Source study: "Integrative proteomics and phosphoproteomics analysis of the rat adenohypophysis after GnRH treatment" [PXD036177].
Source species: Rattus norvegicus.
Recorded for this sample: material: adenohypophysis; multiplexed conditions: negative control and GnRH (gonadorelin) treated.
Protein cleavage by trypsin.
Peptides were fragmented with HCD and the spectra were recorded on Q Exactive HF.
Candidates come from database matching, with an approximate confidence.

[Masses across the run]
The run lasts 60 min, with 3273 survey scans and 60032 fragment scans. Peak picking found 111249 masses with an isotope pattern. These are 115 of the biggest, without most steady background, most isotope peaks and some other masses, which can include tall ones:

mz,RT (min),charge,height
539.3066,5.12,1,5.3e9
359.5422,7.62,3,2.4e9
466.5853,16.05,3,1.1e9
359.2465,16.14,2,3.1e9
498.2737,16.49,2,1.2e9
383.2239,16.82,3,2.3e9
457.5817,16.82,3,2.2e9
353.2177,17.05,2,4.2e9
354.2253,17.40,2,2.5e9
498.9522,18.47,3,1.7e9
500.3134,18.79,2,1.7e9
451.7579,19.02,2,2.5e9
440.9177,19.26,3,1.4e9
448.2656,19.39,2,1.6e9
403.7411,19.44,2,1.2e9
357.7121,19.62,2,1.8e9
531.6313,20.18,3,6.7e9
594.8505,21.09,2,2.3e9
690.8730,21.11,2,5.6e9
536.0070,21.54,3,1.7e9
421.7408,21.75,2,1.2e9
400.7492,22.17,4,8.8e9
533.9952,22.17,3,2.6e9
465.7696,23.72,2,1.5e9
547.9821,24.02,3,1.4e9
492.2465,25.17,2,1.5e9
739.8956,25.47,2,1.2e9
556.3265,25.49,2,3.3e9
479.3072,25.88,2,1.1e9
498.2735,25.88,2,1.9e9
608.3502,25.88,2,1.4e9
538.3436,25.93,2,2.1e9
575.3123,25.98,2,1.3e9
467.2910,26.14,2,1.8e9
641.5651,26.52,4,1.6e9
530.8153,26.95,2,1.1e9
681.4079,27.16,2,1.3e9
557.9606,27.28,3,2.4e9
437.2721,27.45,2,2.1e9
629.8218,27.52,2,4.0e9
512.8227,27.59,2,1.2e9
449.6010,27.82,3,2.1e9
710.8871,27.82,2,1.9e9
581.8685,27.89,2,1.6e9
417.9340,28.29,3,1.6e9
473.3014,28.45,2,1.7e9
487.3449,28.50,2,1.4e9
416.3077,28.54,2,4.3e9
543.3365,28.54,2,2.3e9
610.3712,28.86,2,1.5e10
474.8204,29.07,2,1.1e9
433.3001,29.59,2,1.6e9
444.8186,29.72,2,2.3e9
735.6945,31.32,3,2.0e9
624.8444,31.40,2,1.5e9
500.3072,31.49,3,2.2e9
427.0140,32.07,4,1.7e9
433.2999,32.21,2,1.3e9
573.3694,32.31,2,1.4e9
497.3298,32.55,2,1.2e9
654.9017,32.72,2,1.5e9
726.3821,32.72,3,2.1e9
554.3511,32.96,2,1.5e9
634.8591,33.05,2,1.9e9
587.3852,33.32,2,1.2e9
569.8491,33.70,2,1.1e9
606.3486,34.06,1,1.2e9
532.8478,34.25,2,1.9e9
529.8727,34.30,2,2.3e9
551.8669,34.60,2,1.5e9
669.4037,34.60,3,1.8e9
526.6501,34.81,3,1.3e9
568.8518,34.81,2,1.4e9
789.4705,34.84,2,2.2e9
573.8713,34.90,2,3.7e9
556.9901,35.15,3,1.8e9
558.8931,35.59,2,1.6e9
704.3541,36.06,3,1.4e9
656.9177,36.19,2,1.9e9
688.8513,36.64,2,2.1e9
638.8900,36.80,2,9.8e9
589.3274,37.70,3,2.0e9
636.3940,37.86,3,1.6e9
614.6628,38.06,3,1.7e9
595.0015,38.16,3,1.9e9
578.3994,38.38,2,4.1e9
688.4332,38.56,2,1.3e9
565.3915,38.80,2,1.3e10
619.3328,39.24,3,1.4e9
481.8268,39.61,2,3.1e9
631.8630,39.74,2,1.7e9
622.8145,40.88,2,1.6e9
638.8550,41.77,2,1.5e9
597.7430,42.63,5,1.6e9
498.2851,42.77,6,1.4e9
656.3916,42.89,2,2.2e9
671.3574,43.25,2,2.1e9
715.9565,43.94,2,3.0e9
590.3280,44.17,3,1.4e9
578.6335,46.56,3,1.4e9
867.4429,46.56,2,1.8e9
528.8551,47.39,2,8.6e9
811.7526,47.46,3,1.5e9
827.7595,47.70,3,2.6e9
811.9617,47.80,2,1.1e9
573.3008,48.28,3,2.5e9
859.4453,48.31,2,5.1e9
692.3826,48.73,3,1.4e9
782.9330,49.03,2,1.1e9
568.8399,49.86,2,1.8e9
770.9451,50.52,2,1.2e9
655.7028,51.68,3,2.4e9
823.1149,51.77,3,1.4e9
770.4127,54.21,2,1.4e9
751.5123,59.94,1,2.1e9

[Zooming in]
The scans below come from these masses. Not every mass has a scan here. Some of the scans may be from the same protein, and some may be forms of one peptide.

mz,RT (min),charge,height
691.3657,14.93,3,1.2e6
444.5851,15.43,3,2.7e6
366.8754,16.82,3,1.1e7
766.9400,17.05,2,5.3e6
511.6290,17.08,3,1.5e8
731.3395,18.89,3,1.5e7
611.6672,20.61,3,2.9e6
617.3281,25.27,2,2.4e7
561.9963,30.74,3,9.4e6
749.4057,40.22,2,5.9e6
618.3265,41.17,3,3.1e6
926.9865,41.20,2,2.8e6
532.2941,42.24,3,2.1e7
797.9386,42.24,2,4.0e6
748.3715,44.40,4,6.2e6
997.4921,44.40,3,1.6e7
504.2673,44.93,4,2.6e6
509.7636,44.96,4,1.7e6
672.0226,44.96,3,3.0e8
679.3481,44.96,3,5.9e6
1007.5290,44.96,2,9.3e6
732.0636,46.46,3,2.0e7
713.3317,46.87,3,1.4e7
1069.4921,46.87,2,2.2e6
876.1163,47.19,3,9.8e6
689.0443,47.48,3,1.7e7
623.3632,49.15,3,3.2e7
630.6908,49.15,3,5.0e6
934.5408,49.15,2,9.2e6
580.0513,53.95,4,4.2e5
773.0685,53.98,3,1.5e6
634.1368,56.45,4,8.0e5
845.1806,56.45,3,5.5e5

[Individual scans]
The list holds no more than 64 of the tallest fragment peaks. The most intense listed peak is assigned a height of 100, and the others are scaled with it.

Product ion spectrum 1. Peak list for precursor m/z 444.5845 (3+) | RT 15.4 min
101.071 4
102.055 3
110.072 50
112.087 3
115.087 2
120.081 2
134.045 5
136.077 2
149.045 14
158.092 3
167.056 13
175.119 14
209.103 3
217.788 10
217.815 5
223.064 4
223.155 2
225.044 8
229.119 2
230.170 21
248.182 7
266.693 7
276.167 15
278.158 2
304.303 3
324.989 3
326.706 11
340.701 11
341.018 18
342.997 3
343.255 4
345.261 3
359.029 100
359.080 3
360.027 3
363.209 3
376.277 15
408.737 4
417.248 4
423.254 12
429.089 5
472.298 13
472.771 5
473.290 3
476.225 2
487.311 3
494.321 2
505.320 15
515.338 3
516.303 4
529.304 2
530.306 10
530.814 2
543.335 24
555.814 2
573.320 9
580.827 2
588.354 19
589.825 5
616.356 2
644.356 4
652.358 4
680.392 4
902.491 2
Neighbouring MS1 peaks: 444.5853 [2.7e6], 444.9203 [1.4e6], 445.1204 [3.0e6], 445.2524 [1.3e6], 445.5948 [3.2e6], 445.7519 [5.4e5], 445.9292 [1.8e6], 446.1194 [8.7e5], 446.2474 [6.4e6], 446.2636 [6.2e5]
Interpreted peaks: y1 +K[TMT6plex] 376.277; y2 +E 505.320; y3 +M[Oxidation] 652.358; b1 +[TMT6plex]-L 343.255; b2 +E 472.298; b3 +A 543.335; b4 +H 680.392; b4++ 340.701; y2-H2O 487.311; y3-CH4SO 588.354; a3 515.338; precursor-CH4SO+++ 423.254; immonium E 102.055; immonium H 110.072; tag ion 230.170
Best match: [TMT6plex]-LEAHM[Oxidation]EK[TMT6plex] 0.99

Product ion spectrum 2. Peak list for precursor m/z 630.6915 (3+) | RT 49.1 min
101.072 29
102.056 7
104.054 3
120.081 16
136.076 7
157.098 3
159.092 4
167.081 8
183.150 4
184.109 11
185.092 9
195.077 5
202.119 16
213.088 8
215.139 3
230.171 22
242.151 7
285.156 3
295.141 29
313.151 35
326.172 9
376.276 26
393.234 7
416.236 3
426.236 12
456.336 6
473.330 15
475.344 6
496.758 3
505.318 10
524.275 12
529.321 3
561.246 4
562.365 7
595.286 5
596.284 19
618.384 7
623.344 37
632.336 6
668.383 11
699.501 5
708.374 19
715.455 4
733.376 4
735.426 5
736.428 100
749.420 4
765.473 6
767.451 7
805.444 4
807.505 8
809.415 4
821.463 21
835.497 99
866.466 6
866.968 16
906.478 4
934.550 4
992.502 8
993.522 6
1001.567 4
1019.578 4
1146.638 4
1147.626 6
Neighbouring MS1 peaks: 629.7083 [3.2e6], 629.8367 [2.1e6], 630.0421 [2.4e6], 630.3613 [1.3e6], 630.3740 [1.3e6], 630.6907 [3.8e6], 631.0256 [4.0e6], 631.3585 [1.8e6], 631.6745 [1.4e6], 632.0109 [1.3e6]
Interpreted peaks: y1 +K[TMT6plex] 376.276; y2 +P 473.330; y4 +LL 699.501; b2 +[TMT6plex]-GE 416.236; b3 +L 529.321; immonium Q 101.072; immonium E 102.056; immonium W 159.092; tag ion 230.171
Best match: [TMT6plex]-GELQNWPDLLPK[TMT6plex] plus a sodium ion in place of a proton (+21.982 Da), site not determined 0.30

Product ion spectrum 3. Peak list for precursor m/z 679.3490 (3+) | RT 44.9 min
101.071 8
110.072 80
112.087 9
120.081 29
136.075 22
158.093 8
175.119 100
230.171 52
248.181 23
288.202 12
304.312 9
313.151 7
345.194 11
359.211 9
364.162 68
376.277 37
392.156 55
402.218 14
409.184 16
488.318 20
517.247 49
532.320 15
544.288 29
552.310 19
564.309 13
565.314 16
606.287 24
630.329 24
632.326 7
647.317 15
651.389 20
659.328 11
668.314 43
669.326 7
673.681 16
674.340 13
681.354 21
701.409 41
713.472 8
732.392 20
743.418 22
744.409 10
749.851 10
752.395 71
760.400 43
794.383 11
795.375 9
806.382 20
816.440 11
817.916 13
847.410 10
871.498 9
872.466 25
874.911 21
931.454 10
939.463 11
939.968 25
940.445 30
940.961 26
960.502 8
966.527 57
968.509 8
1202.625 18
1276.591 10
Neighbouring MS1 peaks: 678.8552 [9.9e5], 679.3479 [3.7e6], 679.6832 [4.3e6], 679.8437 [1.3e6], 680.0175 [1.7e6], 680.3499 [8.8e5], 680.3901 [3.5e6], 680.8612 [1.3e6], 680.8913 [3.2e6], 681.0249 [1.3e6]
Interpreted peaks: y1 +R 175.119; y2 +I 288.202; y5 +YIH 701.409; y6 +D 816.440; y11++ 647.317; y13++ +LL 760.400; y14++ +D 817.916; b2 +[TMT6plex]-GD 402.218; b3 +D 517.247; b4 +L 630.329; b5 +L 743.418; b8 +PAG 968.509; b14++ 874.911; b15++ +I 931.454; y1-NH3 158.093; y11-NH3 1276.591; precursor-NH3+++ 673.681; immonium H 110.072; immonium R-NH3 112.087; immonium Y 136.075; tag ion 230.171
Best match: [TMT6plex]-GDDLLPAGTEDYIHIR with a sodium ion in place of a proton (+21.982 Da) (unlocalised) 0.90

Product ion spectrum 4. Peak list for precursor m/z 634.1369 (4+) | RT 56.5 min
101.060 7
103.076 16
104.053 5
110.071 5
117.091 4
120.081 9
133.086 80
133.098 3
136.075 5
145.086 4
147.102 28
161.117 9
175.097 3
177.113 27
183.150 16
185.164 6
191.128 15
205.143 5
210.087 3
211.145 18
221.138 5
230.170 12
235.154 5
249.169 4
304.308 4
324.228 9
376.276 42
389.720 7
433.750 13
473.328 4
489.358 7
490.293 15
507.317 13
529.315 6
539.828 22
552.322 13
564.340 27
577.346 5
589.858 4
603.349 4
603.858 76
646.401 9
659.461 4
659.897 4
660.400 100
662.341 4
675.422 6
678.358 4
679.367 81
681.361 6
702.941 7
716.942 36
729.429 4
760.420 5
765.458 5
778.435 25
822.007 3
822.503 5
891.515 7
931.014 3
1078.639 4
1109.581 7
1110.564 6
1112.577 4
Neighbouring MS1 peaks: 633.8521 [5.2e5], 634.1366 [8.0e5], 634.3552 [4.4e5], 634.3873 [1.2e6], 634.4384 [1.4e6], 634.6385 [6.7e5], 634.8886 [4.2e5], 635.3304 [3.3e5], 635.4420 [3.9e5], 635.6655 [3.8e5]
Interpreted peaks: y1 +K[TMT6plex] 376.276; y2 +M 507.317; y3 +G 564.340; y4 +N[Deamidated] 679.367; y5 +V 778.435; y5++ 389.720; y6 +L 891.515; b5 729.429; b6++ +H 433.750; b7++ +L 490.293; b8 +V 1078.639; b8++ 539.828; b9++ +Q 603.858; b10++ +L 660.400; b11++ +I 716.942; b13++ +PI 822.007; y4-NH3 662.341; IP-CO internal 183.150; IP internal 211.145; LIP internal 324.228; immonium M 104.053; immonium H 110.071; tag ion 230.170; b13++ M+1 822.503
Best match: [TMT6plex]-EVLASHLVQLIPILVN[Deamidated]GMK[TMT6plex] 0.99

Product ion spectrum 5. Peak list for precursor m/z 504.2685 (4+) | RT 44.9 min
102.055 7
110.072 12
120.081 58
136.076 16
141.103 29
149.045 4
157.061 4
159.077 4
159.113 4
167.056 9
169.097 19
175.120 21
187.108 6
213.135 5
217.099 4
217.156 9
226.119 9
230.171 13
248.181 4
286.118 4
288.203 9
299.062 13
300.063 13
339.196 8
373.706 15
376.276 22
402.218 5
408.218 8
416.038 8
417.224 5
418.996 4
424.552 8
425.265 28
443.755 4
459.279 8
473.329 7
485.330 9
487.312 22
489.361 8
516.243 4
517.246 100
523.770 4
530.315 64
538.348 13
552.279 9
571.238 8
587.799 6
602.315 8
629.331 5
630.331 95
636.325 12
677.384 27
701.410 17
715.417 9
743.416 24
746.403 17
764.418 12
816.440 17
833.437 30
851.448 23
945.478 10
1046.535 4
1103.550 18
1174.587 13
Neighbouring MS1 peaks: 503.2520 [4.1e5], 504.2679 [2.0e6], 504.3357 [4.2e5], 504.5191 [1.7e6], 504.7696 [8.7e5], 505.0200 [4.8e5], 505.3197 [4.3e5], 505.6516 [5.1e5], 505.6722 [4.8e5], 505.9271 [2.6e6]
Compared with scan 3, this peptide measures about 21.98 Da lighter. Recurring here: that scan's b2, b3, b4, b5, y1, y2, y5 and y6. Shifted by that mass, divided by the ion's charge: that scan's y11++ to 636.325.
Interpreted peaks: y1 +R 175.120; y2 +I 288.203; y3 +H 425.265; y3++ 213.135; y4 +I 538.348; y5 +Y 701.410; y6 +D 816.440; y7 +E 945.478; y8 +T 1046.535; y8++ 523.770; y9 +G 1103.550; y9++ 552.279; y10 +A 1174.587; y10++ 587.799; y11++ +P 636.325; y11+++ 424.552; b2 +[TMT6plex]-GD 402.218; b3 +D 517.246; b4 +L 630.331; b5 +L 743.416; a5 715.417; PA-CO internal 141.103; GT internal 159.077; PA internal 169.097; PAG internal 226.119; PAGTED internal 571.238; immonium E 102.055; immonium H 110.072; immonium Y 136.076; tag ion 230.171
Best match: [TMT6plex]-GDDLLPAGTEDYIHIR 0.99

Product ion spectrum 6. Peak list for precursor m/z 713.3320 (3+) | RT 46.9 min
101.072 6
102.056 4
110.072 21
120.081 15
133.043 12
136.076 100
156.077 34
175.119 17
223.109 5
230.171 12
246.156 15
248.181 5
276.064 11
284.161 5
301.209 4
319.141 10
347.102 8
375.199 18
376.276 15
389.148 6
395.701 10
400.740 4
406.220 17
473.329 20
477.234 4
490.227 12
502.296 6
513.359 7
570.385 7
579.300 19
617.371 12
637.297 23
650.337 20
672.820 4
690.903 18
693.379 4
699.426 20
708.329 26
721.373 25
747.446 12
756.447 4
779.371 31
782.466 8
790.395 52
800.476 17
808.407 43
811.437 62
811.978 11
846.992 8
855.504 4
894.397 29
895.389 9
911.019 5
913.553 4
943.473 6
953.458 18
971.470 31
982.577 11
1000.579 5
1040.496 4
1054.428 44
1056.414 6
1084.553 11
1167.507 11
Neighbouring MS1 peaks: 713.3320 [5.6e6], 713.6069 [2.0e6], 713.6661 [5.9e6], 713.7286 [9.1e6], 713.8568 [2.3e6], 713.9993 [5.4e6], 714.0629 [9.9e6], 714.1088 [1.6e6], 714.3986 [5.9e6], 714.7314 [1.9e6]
Interpreted peaks: y1 +R 175.119; y2 +A 246.156; y3 +E 375.199; y4 +D 490.227; y5 +F 637.297; y6 +A 708.329; y7 +A 779.371; y8 +D 894.397; y9 +C[Carbamidomethyl] 1054.428; y10 +L 1167.507; b1 +[TMT6plex]-A 301.209; b3 +YD 579.300; b4 +A 650.337; b5 +A 721.373; b6 +S 808.407; b7 +Y 971.470; b8 +L 1084.553; b6-H2O 790.395; b7-H2O 953.458; a5 693.379; a7 943.473; C[Carbamidomethyl]D internal 276.064; C[Carbamidomethyl]DA internal 347.102; LC[Carbamidomethyl]D internal 389.148; immonium E 102.056; immonium F 120.081; immonium C(cam) 133.043; immonium Y 136.076; tag ion 230.171
Best match: [TMT6plex]-AYDAASYLC[Carbamidomethyl]DAAFDEAR 0.99

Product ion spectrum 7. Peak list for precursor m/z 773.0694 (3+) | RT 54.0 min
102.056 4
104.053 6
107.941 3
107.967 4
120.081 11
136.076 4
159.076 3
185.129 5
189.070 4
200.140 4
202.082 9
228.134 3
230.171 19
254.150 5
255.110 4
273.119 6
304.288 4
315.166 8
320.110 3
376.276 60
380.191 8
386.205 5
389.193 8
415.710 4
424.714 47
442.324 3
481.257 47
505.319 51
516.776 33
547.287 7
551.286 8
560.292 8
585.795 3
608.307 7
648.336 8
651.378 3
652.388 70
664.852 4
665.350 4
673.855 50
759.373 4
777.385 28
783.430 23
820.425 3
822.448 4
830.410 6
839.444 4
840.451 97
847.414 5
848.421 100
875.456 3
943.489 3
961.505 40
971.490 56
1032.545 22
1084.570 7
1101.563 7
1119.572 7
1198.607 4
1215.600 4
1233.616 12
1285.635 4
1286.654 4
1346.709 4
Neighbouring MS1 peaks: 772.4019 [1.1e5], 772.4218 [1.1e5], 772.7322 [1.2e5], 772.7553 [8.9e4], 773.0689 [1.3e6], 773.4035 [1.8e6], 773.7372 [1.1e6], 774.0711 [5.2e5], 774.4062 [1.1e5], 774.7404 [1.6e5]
Interpreted peaks: y1 +K[TMT6plex] 376.276; y2 +E 505.319; y3 +F 652.388; y4 +M 783.430; y5 +G 840.451; y6 +M 971.490; y7 +L 1084.570; y8 +N 1198.607; y9 +S 1285.635; b3 +[TMT6plex]-STE 547.287; b4 +T 648.336; b5 +E 777.385; b6 +A 848.421; b7 +L 961.505; b8 +A 1032.545; b9 +S 1119.572; b10 +N 1233.616; b11 +L 1346.709; y5-H2O 822.448; b5-H2O 759.373; b6-H2O 830.410; b7-H2O 943.489; b9-H2O 1101.563; b10-H2O 1215.600; a6 820.425; AS internal 159.076; AL internal 185.129; MG internal 189.070; NL-CO internal 200.140; SN internal 202.082; NL internal 228.134; ASN-H2O internal 255.110; ASN internal 273.119; SNL internal 315.166; MGM internal 320.110; LASN internal 386.205; immonium E 102.056; immonium M 104.053; immonium F 120.081; tag ion 230.171
Best match: [TMT6plex]-STETEALASNLMGMFEK[TMT6plex] 0.99

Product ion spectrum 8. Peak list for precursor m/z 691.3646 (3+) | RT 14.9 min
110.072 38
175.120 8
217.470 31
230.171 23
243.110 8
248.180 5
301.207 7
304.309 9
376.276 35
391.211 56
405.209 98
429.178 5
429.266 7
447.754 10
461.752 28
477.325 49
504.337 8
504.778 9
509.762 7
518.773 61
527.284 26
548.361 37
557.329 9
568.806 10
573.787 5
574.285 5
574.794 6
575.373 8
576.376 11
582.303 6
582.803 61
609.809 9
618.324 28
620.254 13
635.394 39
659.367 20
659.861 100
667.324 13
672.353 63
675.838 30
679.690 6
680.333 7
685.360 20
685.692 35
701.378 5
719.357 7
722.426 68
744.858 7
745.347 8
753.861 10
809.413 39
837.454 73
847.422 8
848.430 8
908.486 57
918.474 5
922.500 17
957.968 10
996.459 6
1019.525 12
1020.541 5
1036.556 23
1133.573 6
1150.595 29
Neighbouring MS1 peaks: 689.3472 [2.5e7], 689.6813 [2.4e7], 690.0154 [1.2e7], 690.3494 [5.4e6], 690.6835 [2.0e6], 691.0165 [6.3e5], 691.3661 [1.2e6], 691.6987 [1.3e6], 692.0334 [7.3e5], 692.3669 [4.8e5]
Interpreted peaks: y1 +K[TMT6plex] 376.276; y2 +T 477.325; y3 +A 548.361; y4 +S 635.394; y5 +S 722.426; y6 +D 837.454; y7 +A 908.486; y9 +NQ 1150.595; b1 +[TMT6plex]-A 301.207; b2 +Q 429.266; b3 +Q 557.329; b4 +D 672.353; b5 +H 809.413; b5++ 405.209; b6 +L 922.500; b6++ 461.752; b7++ +N 518.773; b8++ +Q 582.803; b9++ +A 618.324; b10++ +D 675.838; b11++ +S 719.357; y9-NH3 1133.573; b7-H2O++ 509.762; b8-NH3++ 574.285; b9-NH3++ 609.809; b10-NH3++ 667.324; b12-H2O++ 753.861; precursor-H2O+++ 685.360; precursor-NH3+++ 685.692; NQ internal 243.110; immonium H 110.072; tag ion 230.171
Best match: [TMT6plex]-AQQDHLNQADSSATK[TMT6plex] 0.99

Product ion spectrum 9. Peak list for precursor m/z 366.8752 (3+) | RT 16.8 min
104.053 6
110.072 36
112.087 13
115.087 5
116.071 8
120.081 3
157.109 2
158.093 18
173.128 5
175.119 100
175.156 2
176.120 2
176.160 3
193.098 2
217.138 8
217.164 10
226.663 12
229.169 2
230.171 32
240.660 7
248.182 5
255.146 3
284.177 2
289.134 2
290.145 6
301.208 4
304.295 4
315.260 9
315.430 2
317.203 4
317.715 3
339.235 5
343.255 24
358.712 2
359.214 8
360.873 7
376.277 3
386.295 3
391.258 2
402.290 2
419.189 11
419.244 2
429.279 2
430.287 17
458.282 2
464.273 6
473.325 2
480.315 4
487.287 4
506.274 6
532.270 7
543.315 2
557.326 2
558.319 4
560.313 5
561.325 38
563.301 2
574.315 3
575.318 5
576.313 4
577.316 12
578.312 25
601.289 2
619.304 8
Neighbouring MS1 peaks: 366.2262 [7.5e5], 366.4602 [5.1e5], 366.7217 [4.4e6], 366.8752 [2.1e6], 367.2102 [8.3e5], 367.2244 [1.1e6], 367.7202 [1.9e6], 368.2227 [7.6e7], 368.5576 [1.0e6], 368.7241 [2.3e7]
Interpreted peaks: y1 +R 175.119; y2 +D 290.145; y3 +E 419.189; y4 +L 532.270; y5 +S 619.304; b1 +[TMT6plex]-I 343.255; b2 +H 480.315; b2++ 240.660; b3++ +S 284.177; y1-H2O 157.109; y1-NH3 158.093; y5-H2O 601.289; a1 315.260; precursor-H2O+++ 360.873; immonium H 110.072; immonium R-NH3 112.087; tag ion 230.171; y1 M+1 176.120
Best match: [TMT6plex]-IHSLEDR 0.95

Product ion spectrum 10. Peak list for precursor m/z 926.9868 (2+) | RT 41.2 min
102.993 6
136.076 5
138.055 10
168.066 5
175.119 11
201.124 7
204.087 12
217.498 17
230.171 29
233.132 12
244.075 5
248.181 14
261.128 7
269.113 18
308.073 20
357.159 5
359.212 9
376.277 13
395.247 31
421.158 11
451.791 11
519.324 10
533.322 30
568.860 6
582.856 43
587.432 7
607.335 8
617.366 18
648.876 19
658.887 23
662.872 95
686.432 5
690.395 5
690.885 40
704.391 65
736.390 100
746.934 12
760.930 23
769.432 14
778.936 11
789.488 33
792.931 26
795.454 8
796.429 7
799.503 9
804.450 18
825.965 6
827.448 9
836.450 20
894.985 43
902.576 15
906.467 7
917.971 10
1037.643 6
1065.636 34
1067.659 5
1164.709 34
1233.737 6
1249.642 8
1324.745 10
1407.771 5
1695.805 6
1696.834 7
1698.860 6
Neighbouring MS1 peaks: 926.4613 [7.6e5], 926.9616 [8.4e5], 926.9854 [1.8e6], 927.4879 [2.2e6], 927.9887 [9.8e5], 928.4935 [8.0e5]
Interpreted peaks: y2 +SY 269.113; b1 +[TMT6plex]-K[TMT6plex] 587.432; b3 +SD 789.488; b4 +I 902.576; b5 +Y 1065.636; b5++ 533.322; b6 +V 1164.709; b6++ 582.856; b7 +C[Carbamidomethyl] 1324.745; b7++ 662.872; b8++ +M[Oxidation] 736.390; b9++ +I 792.931; b10++ +S 836.450; b8-CH4SO 1407.771; b10-H2O++ 827.448; a5 1037.643; precursor-CH4SO++ 894.985; precursor-H2O++ 917.971; IS internal 201.124; M[Oxidation]I-CO internal 233.132; M[Oxidation]I internal 261.128; C[Carbamidomethyl]M[Oxidation] internal 308.073; C[Carbamidomethyl]M[Oxidation]I internal 421.158; immonium Y 136.076; tag ion 230.171
Best match: [TMT6plex]-K[TMT6plex]SDIYVC[Carbamidomethyl]M[Oxidation]ISY 0.99

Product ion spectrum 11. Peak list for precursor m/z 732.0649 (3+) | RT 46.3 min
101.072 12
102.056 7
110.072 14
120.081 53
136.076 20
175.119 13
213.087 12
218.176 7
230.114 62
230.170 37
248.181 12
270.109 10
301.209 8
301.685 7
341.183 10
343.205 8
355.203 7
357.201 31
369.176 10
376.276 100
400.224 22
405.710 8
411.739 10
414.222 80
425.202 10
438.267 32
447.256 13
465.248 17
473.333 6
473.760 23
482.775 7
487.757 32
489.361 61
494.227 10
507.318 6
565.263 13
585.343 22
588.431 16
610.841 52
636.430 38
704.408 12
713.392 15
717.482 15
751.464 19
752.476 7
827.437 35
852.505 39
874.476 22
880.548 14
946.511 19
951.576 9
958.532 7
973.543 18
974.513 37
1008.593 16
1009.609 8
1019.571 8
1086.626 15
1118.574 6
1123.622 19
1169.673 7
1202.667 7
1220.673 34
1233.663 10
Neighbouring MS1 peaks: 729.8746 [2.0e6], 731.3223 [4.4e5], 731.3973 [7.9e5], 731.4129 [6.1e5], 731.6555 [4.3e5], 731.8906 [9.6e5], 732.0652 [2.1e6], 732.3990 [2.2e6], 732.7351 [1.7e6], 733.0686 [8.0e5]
Interpreted peaks: y1 +K[TMT6plex] 376.276; y2 +I 489.361; y3 +F 636.430; y4 +D 751.464; y5 +T 852.505; y6 +V 951.576; y7 +G 1008.593; y8 +N[Deamidated] 1123.622; y9 +P 1220.673; y9++ 610.841; b1 +[TMT6plex]-A 301.209; b2 +H 438.267; b4 +FQ 713.392; b4++ 357.201; b5 +N 827.437; b5++ 414.222; b6 +F 974.513; b6++ 487.757; y9-H2O 1202.667; b5-NH3++ 405.710; a6 946.511; PN[Deamidated] internal 213.087; PN[Deamidated]G internal 270.109; PN[Deamidated]GV internal 369.176; immonium Q 101.072; immonium H 110.072; immonium F 120.081; tag ion 230.170
Best match: [TMT6plex]-AHFQNFPN[Deamidated]GVTDFIK[TMT6plex] 0.99

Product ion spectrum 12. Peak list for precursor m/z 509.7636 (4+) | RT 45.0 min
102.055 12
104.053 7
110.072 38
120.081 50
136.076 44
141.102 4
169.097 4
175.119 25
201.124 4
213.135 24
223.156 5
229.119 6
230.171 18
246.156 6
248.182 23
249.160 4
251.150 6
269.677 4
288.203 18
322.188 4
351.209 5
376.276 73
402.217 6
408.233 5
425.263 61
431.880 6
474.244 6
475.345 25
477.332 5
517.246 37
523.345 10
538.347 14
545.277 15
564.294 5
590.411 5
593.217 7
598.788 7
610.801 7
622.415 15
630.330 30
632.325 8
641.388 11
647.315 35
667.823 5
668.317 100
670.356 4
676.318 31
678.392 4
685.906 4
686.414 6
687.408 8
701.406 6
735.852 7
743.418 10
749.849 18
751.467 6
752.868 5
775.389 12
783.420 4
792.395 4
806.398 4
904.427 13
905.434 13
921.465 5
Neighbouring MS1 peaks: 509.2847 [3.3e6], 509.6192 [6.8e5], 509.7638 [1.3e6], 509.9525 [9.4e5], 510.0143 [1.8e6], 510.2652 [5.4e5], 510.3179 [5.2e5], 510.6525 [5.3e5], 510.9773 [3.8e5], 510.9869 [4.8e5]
The same neutral mass as scan 3, in a different charge state and at about the same time. Recurring here: that scan's b2, b3, b4, b5, y1, y2, y5 and y11++.
Interpreted peaks: y1 +R 175.119; y2 +I 288.203; y3 +H 425.263; y3++ 213.135; y4 +I 538.347; y4++ 269.677; y5 +Y 701.406; y5++ 351.209; y10++ 598.788; y11++ +P 647.315; y11+++ 431.880; b2 +[TMT6plex]-GD 402.217; b3 +D 517.246; b4 +L 630.330; b5 +L 743.418; y3-NH3 408.233; PAGTE[Cation:Na]D internal 593.217; immonium H 110.072; immonium Y 136.076; tag ion 230.171
Best match: [TMT6plex]-GDDLLPAGTEDYIHIR and a sodium ion in place of a proton (+21.982 Da), position not fixed by the fragments 0.90

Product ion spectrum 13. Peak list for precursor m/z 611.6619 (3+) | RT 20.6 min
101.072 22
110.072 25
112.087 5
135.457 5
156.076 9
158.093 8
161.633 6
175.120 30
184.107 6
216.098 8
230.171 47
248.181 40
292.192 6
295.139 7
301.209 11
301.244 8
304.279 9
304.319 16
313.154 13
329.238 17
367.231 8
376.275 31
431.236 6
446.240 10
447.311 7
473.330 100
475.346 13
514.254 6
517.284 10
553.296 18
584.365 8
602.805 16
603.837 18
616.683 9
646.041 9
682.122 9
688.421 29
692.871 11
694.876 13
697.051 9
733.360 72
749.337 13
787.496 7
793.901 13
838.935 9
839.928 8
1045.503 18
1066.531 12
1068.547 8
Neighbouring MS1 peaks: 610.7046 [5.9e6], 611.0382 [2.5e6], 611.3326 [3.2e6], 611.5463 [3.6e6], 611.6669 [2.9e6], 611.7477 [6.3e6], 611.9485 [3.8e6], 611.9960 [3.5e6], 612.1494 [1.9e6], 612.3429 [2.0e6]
Interpreted peaks: y1 +K[TMT6plex] 376.275; y2 +P 473.330; y4 +SQ 688.421; y5 +V 787.496; b1 +[TMT6plex]-A 301.209; b3 +TD 517.284; b5 +TD 733.360; b8 +PSQ 1045.503; y3-NH3 584.365; PSQ-H2O internal 295.139; PSQ internal 313.154; immonium Q 101.072; tag ion 230.171
Best match: [TMT6plex]-ATDTDPSQVSQPK[TMT6plex] with an M+1 precursor 0.60; [TMT6plex]-ATDTDPSQ[Deamidated]VSQPK[TMT6plex] 0.30
A deamidated peptide is hard to tell from a heavier isotope of the unmodified one.

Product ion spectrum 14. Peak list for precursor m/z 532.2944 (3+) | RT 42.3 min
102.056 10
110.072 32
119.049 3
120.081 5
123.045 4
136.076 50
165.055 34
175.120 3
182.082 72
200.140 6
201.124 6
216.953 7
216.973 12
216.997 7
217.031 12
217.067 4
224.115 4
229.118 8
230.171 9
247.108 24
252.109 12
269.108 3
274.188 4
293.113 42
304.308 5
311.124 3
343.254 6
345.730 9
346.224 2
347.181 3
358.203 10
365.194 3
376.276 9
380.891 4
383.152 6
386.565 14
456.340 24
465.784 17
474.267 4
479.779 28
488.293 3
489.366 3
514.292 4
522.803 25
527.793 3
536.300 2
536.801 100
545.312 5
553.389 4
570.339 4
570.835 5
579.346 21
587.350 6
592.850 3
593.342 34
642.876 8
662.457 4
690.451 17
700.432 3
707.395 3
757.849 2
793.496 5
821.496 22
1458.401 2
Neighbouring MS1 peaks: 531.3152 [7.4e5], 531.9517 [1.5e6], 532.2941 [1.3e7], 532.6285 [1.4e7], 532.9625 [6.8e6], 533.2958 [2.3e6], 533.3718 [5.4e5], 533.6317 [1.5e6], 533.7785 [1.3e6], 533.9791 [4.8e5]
Interpreted peaks: y1 +Y 182.082; y2 +E 311.124; b1 +[TMT6plex]-L 343.254; b2 +L 456.340; b3 +P 553.389; b4 +H 690.451; b4++ 345.730; b5 +M 821.496; b6++ +H 479.779; b7++ +N 536.801; b8++ +I 593.342; b9++ +V 642.876; b10++ +E 707.395; y2-H2O 293.113; b7-H2O++ 527.793; a4 662.457; a5 793.496; VE-CO internal 201.124; HN-CO internal 224.115; VE internal 229.118; HN internal 252.109; HM internal 269.108; HNI internal 365.194; MHN internal 383.152; immonium E 102.056; immonium H 110.072; immonium Y 136.076; tag ion 230.171
Best match: [TMT6plex]-LLPHMHNIVEY 0.99

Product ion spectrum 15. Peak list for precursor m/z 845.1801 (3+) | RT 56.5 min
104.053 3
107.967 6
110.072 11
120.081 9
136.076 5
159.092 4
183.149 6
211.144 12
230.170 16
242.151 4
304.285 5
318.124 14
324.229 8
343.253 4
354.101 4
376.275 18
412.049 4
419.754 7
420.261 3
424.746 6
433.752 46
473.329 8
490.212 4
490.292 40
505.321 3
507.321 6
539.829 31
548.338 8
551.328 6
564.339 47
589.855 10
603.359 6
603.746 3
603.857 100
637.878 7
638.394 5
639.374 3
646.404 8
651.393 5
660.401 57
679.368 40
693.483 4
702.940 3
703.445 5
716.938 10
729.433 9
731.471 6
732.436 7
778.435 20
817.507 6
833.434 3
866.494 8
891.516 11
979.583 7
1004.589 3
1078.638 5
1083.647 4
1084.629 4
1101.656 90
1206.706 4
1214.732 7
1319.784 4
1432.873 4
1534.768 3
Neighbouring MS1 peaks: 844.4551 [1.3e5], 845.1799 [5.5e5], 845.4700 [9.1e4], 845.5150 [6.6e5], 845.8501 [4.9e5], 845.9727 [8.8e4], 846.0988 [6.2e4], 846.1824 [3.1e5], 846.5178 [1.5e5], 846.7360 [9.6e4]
The same neutral mass as scan 4, at another charge and at about the same time. Shared peaks include that scan's b10++, b11++, y1, y2, y3, y4, y5 and y6.
Interpreted peaks: y1 +K[TMT6plex] 376.275; y2 +M 507.321; y3 +G 564.339; y4 +N[Deamidated] 679.368; y5 +V 778.435; y6 +L 891.516; y7 +I 1004.589; y8 +P 1101.656; y8++ 551.328; y9 +I 1214.732; b5 729.433; b6 +H 866.494; b6++ 433.752; b7 +L 979.583; b7++ 490.292; b8 +V 1078.638; b8++ 539.829; b9 +Q 1206.706; b9++ 603.857; b10 +L 1319.784; b10++ 660.401; b11 +I 1432.873; b11++ 716.938; y8-NH3 1084.629; b6-H2O++ 424.746; b10-H2O++ 651.393; IP-CO internal 183.149; IP internal 211.144; QL internal 242.151; LIP internal 324.229; immonium M 104.053; immonium H 110.072; tag ion 230.170
Best match: [TMT6plex]-EVLASHLVQLIPILVN[Deamidated]GMK[TMT6plex] 0.99

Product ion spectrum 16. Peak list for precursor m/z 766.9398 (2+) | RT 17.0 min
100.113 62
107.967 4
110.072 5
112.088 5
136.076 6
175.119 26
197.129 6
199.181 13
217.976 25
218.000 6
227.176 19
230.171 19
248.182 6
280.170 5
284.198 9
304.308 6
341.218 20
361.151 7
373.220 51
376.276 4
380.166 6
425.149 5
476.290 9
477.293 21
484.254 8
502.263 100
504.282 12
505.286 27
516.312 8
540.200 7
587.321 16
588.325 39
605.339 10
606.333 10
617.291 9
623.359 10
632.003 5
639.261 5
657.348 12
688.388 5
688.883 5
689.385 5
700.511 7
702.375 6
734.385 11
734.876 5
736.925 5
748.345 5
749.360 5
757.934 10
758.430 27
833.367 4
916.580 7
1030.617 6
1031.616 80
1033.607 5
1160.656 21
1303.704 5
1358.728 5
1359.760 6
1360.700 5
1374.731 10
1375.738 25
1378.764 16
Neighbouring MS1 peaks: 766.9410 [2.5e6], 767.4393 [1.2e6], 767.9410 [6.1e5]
Interpreted peaks: y1 +R 175.119; y3 +PT 373.220; y4 +E 502.263; y5 +D 617.291; y7 +SE 833.367; b2 +[TMT6plex]-LK[TMT6plex] 700.511; b4 +SE 916.580; b5 +D 1031.616; b5++ 516.312; b6 +E 1160.656; y4-H2O 484.254; precursor-H2O++ 757.934; precursor-NH3++ 758.430; immonium R-NH3 112.088; tag ion 230.171
Best match: [TMT6plex]-LK[TMT6plex]SEDEPTR 0.95

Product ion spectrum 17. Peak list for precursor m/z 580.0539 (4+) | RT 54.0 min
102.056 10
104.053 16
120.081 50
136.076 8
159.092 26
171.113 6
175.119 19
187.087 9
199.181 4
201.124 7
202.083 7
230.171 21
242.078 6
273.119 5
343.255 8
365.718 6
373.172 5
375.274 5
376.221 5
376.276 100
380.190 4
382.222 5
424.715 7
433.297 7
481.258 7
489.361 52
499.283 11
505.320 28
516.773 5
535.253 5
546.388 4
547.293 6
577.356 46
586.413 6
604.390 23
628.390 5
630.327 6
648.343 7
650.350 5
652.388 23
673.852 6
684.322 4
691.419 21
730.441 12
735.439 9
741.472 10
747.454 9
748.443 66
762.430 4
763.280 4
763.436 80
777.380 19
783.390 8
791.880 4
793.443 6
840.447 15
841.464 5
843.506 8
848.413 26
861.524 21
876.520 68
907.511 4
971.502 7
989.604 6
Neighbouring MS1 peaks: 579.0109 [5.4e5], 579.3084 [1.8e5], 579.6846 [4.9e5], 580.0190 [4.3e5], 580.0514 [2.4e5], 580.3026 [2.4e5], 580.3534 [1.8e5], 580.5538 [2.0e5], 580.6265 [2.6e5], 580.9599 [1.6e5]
Same neutral mass as scan 7, at another charge and at about the same time. The peaks in common include that scan's b4, b5, b6, y1, y2, y3, y5 and y6.
Interpreted peaks: y1 +K[TMT6plex] 376.276; y2 +E 505.320; y3 +F 652.388; y5 +GM 840.447; y6 +M 971.502; b3 +[TMT6plex]-STE 547.293; b4 +T 648.343; b5 +E 777.380; b6 +A 848.413; b4-H2O 630.327; ASN internal 273.119; immonium E 102.056; immonium M 104.053; immonium F 120.081; tag ion 230.171
Best match: [TMT6plex]-STETEALASNLMGMFEK[TMT6plex] 0.99

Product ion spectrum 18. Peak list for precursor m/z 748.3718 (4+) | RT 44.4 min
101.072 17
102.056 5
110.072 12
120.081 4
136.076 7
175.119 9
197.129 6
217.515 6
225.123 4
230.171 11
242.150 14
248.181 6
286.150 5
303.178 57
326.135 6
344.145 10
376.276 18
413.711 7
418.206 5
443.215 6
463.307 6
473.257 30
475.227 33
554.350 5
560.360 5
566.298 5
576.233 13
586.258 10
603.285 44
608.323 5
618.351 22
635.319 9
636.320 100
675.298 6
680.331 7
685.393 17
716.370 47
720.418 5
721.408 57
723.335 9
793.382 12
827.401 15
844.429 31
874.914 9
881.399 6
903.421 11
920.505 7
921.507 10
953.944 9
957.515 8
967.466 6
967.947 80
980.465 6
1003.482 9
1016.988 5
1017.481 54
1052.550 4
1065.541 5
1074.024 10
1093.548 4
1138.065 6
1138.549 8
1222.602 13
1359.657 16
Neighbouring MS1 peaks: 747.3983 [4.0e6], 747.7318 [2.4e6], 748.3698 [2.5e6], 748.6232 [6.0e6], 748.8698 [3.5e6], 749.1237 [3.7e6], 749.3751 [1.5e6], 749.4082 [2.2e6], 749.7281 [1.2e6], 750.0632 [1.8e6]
Interpreted peaks: y1 +R 175.119; y2 +Q 303.178; y3 +D 418.206; y4 +G 475.227; y5 +Q 603.285; y6 +L 716.370; y7 +Q 844.429; y8 +I 957.515; b4 723.335; b6 +GT 881.399; b7 +V 980.465; b8 +I 1093.548; b9 +E 1222.602; b10 +H 1359.657; b10++ 680.331; b12++ +PE 793.382; b13++ +Y 874.914; b14++ +G 903.421; b15++ +E 967.947; b16++ +V 1017.481; b17++ +I 1074.024; y2-NH3 286.150; y5-NH3 586.258; y7-NH3 827.401; y7-H2O++ 413.711; IQ internal 242.150; PEYGE internal 576.233; PEYGEV internal 675.298; immonium Q 101.072; immonium E 102.056; immonium H 110.072; immonium F 120.081; immonium Y 136.076; tag ion 230.171
Best match: [TMT6plex]-FAC[Carbamidomethyl]N[Deamidated]GTVIEHPEYGEVIQLQGDQR 0.95

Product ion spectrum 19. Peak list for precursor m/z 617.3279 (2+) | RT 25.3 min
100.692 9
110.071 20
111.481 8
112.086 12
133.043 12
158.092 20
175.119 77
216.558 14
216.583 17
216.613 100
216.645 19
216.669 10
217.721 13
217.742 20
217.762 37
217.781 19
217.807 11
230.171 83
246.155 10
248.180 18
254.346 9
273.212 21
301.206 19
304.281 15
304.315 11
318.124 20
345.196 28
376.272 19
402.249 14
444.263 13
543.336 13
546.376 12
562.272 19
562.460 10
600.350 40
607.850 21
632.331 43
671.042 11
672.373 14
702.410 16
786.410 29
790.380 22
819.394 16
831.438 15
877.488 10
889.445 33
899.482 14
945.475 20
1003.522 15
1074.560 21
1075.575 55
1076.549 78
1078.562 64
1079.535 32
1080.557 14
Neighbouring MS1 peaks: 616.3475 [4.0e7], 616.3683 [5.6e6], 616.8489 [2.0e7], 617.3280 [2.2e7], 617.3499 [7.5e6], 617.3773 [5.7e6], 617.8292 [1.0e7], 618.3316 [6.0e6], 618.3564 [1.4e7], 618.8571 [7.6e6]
Interpreted peaks: y1 +R 175.119; y4 +NIC[Carbamidomethyl] 562.272; y6 +VE 790.380; y7 +V 889.445; b1 +[TMT6plex]-D 345.196; b2 +V 444.263; b3 +V 543.336; b4 +E 672.373; b5 +N 786.410; b6 +I 899.482; y1-NH3 158.092; y2-NH3 318.124; immonium R-NH3 112.086; immonium C(cam) 133.043; tag ion 230.171
Best match: [TMT6plex]-DVVENIC[Carbamidomethyl]R 0.99

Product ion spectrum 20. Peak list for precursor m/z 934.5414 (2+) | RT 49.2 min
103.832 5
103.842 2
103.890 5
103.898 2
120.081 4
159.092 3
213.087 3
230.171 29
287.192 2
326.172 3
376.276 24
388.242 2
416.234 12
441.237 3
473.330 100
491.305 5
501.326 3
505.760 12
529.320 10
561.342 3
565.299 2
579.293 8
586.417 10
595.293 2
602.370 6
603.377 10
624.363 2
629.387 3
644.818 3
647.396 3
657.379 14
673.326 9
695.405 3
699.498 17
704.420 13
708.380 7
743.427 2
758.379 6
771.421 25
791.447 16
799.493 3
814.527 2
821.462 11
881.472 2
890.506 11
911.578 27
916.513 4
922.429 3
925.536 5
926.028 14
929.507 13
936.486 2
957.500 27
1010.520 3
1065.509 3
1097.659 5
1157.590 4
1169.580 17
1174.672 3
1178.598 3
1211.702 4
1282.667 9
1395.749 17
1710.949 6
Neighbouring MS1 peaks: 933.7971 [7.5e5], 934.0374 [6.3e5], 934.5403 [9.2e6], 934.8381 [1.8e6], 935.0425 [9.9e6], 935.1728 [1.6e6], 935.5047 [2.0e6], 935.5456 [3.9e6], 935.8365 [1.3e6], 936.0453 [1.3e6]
Interpreted peaks: y1 +K[TMT6plex] 376.276; y2 +P 473.330; y3 +L 586.417; y4 +L 699.498; y5 +D 814.527; y6 +P 911.578; y7 +W 1097.659; y8 +N 1211.702; y11++ +ELQ 791.447; b1 +[TMT6plex]-G 287.192; b2 +E 416.234; b3 +L 529.320; b4 +Q 657.379; b5 +N 771.421; b6 +W 957.500; b8 +PD 1169.580; b9 +L 1282.667; b10 +L 1395.749; a2 388.242; a3 501.326; a4 629.387; a5 743.427; a6 929.507; precursor-H2O++ 925.536; precursor-NH3++ 926.028; PD internal 213.087; PDL internal 326.172; immonium W 159.092; tag ion 230.171
Best match: [TMT6plex]-GELQNWPDLLPK[TMT6plex] 0.99
Another precursor seems to contribute: [TMT6plex]-GHSLAGEEFMGLGLGNLVSGGVDK[TMT6plex] (3+, m/z 934.84): y2 491.305; y4 647.396; b5 695.405; y5 704.420; b7 881.472; y10 1174.672

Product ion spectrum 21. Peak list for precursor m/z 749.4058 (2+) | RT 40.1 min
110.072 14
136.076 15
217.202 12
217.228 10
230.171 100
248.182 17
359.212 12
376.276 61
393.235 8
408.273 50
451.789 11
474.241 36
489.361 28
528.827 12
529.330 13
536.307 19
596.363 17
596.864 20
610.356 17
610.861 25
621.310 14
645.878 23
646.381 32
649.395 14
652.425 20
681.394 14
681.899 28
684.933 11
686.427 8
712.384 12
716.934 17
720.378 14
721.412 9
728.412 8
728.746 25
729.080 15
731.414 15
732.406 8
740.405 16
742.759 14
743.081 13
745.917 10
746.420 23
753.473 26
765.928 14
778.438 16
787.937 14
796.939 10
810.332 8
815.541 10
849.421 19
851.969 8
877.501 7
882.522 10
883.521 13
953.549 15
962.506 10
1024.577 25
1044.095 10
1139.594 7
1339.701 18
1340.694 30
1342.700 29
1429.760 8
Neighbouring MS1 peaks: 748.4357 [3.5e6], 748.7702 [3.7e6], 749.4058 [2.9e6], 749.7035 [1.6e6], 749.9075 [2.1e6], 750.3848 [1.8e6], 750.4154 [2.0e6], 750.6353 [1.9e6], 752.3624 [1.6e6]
Interpreted peaks: y1 +K[TMT6plex] 376.276; y2 +C[Carbamidomethyl] 536.307; y3 +I 649.395; y4 +E 778.438; y5 +V 877.501; y6 +F 1024.577; y7 +D 1139.594; b1 +[TMT6plex]-E 359.212; b2 +D 474.241; b3 +F 621.310; b4 +V 720.378; b5 +E 849.421; b6 +I 962.506; precursor-H2O++ 740.405; tag ion 230.171
Best match: [TMT6plex]-EDFVEIC[Carbamidomethyl]K[TMT6plex] 0.99

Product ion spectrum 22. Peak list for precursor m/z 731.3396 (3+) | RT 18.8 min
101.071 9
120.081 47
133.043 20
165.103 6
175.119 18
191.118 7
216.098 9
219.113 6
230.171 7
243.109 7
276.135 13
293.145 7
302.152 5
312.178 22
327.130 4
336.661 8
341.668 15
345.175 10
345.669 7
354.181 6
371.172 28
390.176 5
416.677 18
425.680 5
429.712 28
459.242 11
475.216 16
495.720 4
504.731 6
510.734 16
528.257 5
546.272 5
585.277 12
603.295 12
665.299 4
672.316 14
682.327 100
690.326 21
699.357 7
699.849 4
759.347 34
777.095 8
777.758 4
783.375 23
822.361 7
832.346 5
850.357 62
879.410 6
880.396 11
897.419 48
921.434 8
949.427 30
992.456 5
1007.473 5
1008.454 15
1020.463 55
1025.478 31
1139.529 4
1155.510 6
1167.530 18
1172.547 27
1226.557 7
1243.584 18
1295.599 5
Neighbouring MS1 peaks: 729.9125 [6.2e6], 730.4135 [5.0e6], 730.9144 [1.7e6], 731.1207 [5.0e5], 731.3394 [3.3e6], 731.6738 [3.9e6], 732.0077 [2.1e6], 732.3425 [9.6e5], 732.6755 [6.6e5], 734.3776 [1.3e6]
Interpreted peaks: y1 +R 175.119; y2 +H 312.178; y4 +SE 528.257; y5 +G 585.277; y6 +P 682.327; y6++ 341.668; y7 +T 783.375; y8 +N 897.419; y9 +Q 1025.478; y10 +F 1172.547; y11 +A 1243.584; b3 +[TMT6plex]-GGD 459.242; b4 +S 546.272; b5 +G 603.295; b6 +S 690.326; b7 +C[Carbamidomethyl] 850.357; b8 +V 949.427; b9 +A 1020.463; b10 +F 1167.530; b11 +Q 1295.599; y6-NH3 665.299; y8-H2O 879.410; y8-NH3 880.396; y9-H2O 1007.473; y9-NH3 1008.454; y9-NH3++ 504.731; y10-NH3 1155.510; y11-NH3 1226.557; b6-H2O 672.316; b7-H2O 832.346; a7 822.361; a8 921.434; AF-CO internal 191.118; NT internal 216.098; AF internal 219.113; QN internal 243.109; FQ internal 276.135; FQN internal 390.176; immonium Q 101.071; immonium F 120.081; immonium C(cam) 133.043; tag ion 230.171
Best match: [TMT6plex]-GGDSGSC[Carbamidomethyl]VAFQNTPGSEHR 0.99

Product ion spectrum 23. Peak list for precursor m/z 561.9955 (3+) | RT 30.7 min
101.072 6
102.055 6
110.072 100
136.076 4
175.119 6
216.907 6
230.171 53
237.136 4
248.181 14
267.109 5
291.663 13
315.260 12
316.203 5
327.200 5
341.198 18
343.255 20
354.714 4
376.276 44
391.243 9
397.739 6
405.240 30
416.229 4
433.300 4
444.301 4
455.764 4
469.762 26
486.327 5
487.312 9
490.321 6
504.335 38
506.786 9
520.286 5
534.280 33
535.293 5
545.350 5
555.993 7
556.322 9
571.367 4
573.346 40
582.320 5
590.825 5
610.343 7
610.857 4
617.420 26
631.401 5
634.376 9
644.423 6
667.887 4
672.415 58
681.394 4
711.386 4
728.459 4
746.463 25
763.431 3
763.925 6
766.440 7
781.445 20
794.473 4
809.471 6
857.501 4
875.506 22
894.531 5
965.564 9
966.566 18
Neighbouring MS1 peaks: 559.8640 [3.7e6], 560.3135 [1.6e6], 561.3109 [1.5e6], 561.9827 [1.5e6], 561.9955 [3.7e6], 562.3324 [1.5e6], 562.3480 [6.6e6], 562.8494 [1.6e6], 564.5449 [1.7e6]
Interpreted peaks: y1 +K[TMT6plex] 376.276; y2 +Q 504.335; y3 +L 617.420; y4 +E 746.463; y5 +E 875.506; y6++ +H 506.786; y7++ +V 556.322; b1 +[TMT6plex]-L 343.255; b2 +T 444.301; b3 +E 573.346; b4 +V 672.415; b5 +H 809.471; b5++ 405.240; b6++ +E 469.762; b7++ +E 534.280; b8++ +L 590.825; y2-H2O 486.327; y2-NH3 487.312; y4-H2O 728.459; y5-H2O 857.501; a1 315.260; a3 545.350; a4 644.423; precursor-H2O+++ 555.993; VH internal 237.136; HE internal 267.109; immonium Q 101.072; immonium E 102.055; immonium H 110.072; tag ion 230.171
Best match: [TMT6plex]-LTEVHEELQK[TMT6plex] 0.99

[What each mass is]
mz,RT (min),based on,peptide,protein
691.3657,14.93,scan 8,[TMT6plex]-AQQDHLNQADSSATK[TMT6plex],Hook1
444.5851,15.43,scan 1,[TMT6plex]-LEAHM[Oxidation]EK[TMT6plex],Hook1
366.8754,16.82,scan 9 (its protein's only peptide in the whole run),[TMT6plex]-IHSLEDR,Emilin2 (rests on one peptide)
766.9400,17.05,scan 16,[TMT6plex]-LK[TMT6plex]SEDEPTR,Tnpo1
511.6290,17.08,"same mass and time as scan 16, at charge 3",[TMT6plex]-LK[TMT6plex]SEDEPTR,Tnpo1
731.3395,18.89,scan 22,[TMT6plex]-GGDSGSC[Carbamidomethyl]VAFQNTPGSEHR,Tmpo
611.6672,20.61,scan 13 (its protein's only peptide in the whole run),[TMT6plex]-ATDTDPSQVSQPK[TMT6plex] with an M+1 precursor (uncertain),Emilin2 (rests on one peptide)
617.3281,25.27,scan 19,[TMT6plex]-DVVENIC[Carbamidomethyl]R,Tmpo
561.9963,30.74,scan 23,[TMT6plex]-LTEVHEELQK[TMT6plex],Hook1
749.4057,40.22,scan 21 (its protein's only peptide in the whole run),[TMT6plex]-EDFVEIC[Carbamidomethyl]K[TMT6plex],Mmtag2 (rests on one peptide)
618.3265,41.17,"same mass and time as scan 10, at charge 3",[TMT6plex]-K[TMT6plex]SDIYVC[Carbamidomethyl]M[Oxidation]ISY,Gdi1
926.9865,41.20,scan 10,[TMT6plex]-K[TMT6plex]SDIYVC[Carbamidomethyl]M[Oxidation]ISY,Gdi1
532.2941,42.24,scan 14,[TMT6plex]-LLPHMHNIVEY,Tnpo1
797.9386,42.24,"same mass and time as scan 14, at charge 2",[TMT6plex]-LLPHMHNIVEY,Tnpo1
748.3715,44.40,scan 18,[TMT6plex]-FAC[Carbamidomethyl]N[Deamidated]GTVIEHPEYGEVIQLQGDQR,Eif1
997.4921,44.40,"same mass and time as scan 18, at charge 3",[TMT6plex]-FAC[Carbamidomethyl]N[Deamidated]GTVIEHPEYGEVIQLQGDQR,Eif1
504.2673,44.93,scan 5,[TMT6plex]-GDDLLPAGTEDYIHIR,Eif1
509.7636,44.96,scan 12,"[TMT6plex]-GDDLLPAGTEDYIHIR, carrying a sodium ion in place of a proton (+21.982 Da) at an undetermined site",Eif1
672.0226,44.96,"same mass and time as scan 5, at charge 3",[TMT6plex]-GDDLLPAGTEDYIHIR,Eif1
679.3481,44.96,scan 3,"[TMT6plex]-GDDLLPAGTEDYIHIR plus a sodium ion in place of a proton (+21.982 Da), site not determined",Eif1
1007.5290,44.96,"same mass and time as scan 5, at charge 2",[TMT6plex]-GDDLLPAGTEDYIHIR,Eif1
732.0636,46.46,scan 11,[TMT6plex]-AHFQNFPN[Deamidated]GVTDFIK[TMT6plex],Tnpo1
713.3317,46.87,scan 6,[TMT6plex]-AYDAASYLC[Carbamidomethyl]DAAFDEAR,Tmpo
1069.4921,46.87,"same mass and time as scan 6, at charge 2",[TMT6plex]-AYDAASYLC[Carbamidomethyl]DAAFDEAR,Tmpo
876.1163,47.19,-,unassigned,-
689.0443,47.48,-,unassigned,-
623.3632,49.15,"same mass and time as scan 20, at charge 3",[TMT6plex]-GELQNWPDLLPK[TMT6plex],Tnpo1
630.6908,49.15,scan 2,"[TMT6plex]-GELQNWPDLLPK[TMT6plex] plus a sodium ion in place of a proton (+21.982 Da), site not determined (only a guess)","Tnpo1, if the peptide is right"
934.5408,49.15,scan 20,[TMT6plex]-GELQNWPDLLPK[TMT6plex],Tnpo1
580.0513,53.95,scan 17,[TMT6plex]-STETEALASNLMGMFEK[TMT6plex],Gdi1
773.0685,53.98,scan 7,[TMT6plex]-STETEALASNLMGMFEK[TMT6plex],Gdi1
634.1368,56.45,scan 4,[TMT6plex]-EVLASHLVQLIPILVN[Deamidated]GMK[TMT6plex],a variant or close relative of Tnpo1
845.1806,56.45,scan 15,[TMT6plex]-EVLASHLVQLIPILVN[Deamidated]GMK[TMT6plex],a variant or close relative of Tnpo1

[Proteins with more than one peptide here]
- Scans 1, 8 and 23: 3 peptides of Hook microtubule-tethering protein 1 (Hook1, A0ABK0LH30). These scans cover residues 440-454 and 555-571 of its 733 residues.
- Scans 3, 5, 12 and 18: 2 peptides of Eukaryotic translation initiation factor 1 (Eif1, A0ABK0KVZ2). These scans cover residues 98-113 and 146-169 of its 192 residues.
- Scans 4, 11, 14, 15, 16 and 20: 5 peptides of Transportin-1 (Tnpo1, F1LQP9) or of its close relatives. Scan 2 may belong here too.
- Scans 6, 19 and 22: 3 peptides of Solute carrier family 25 member 3 (Tmpo, A0A8I6AFR4). These scans cover residues 322-329, 437-455 and 619-635 of its 692 residues.
- Scans 7, 10 and 17: 2 peptides of Rab GDP dissociation inhibitor alpha (Gdi1, P50398). These scans cover residues 121-137 and 329-339 of its 447 residues.
- Scans 9 and 13: 2 peptides of EMILIN-2 (Emilin2, F1LXD8). These scans cover residues 146-158 and 499-505 of its 1075 residues.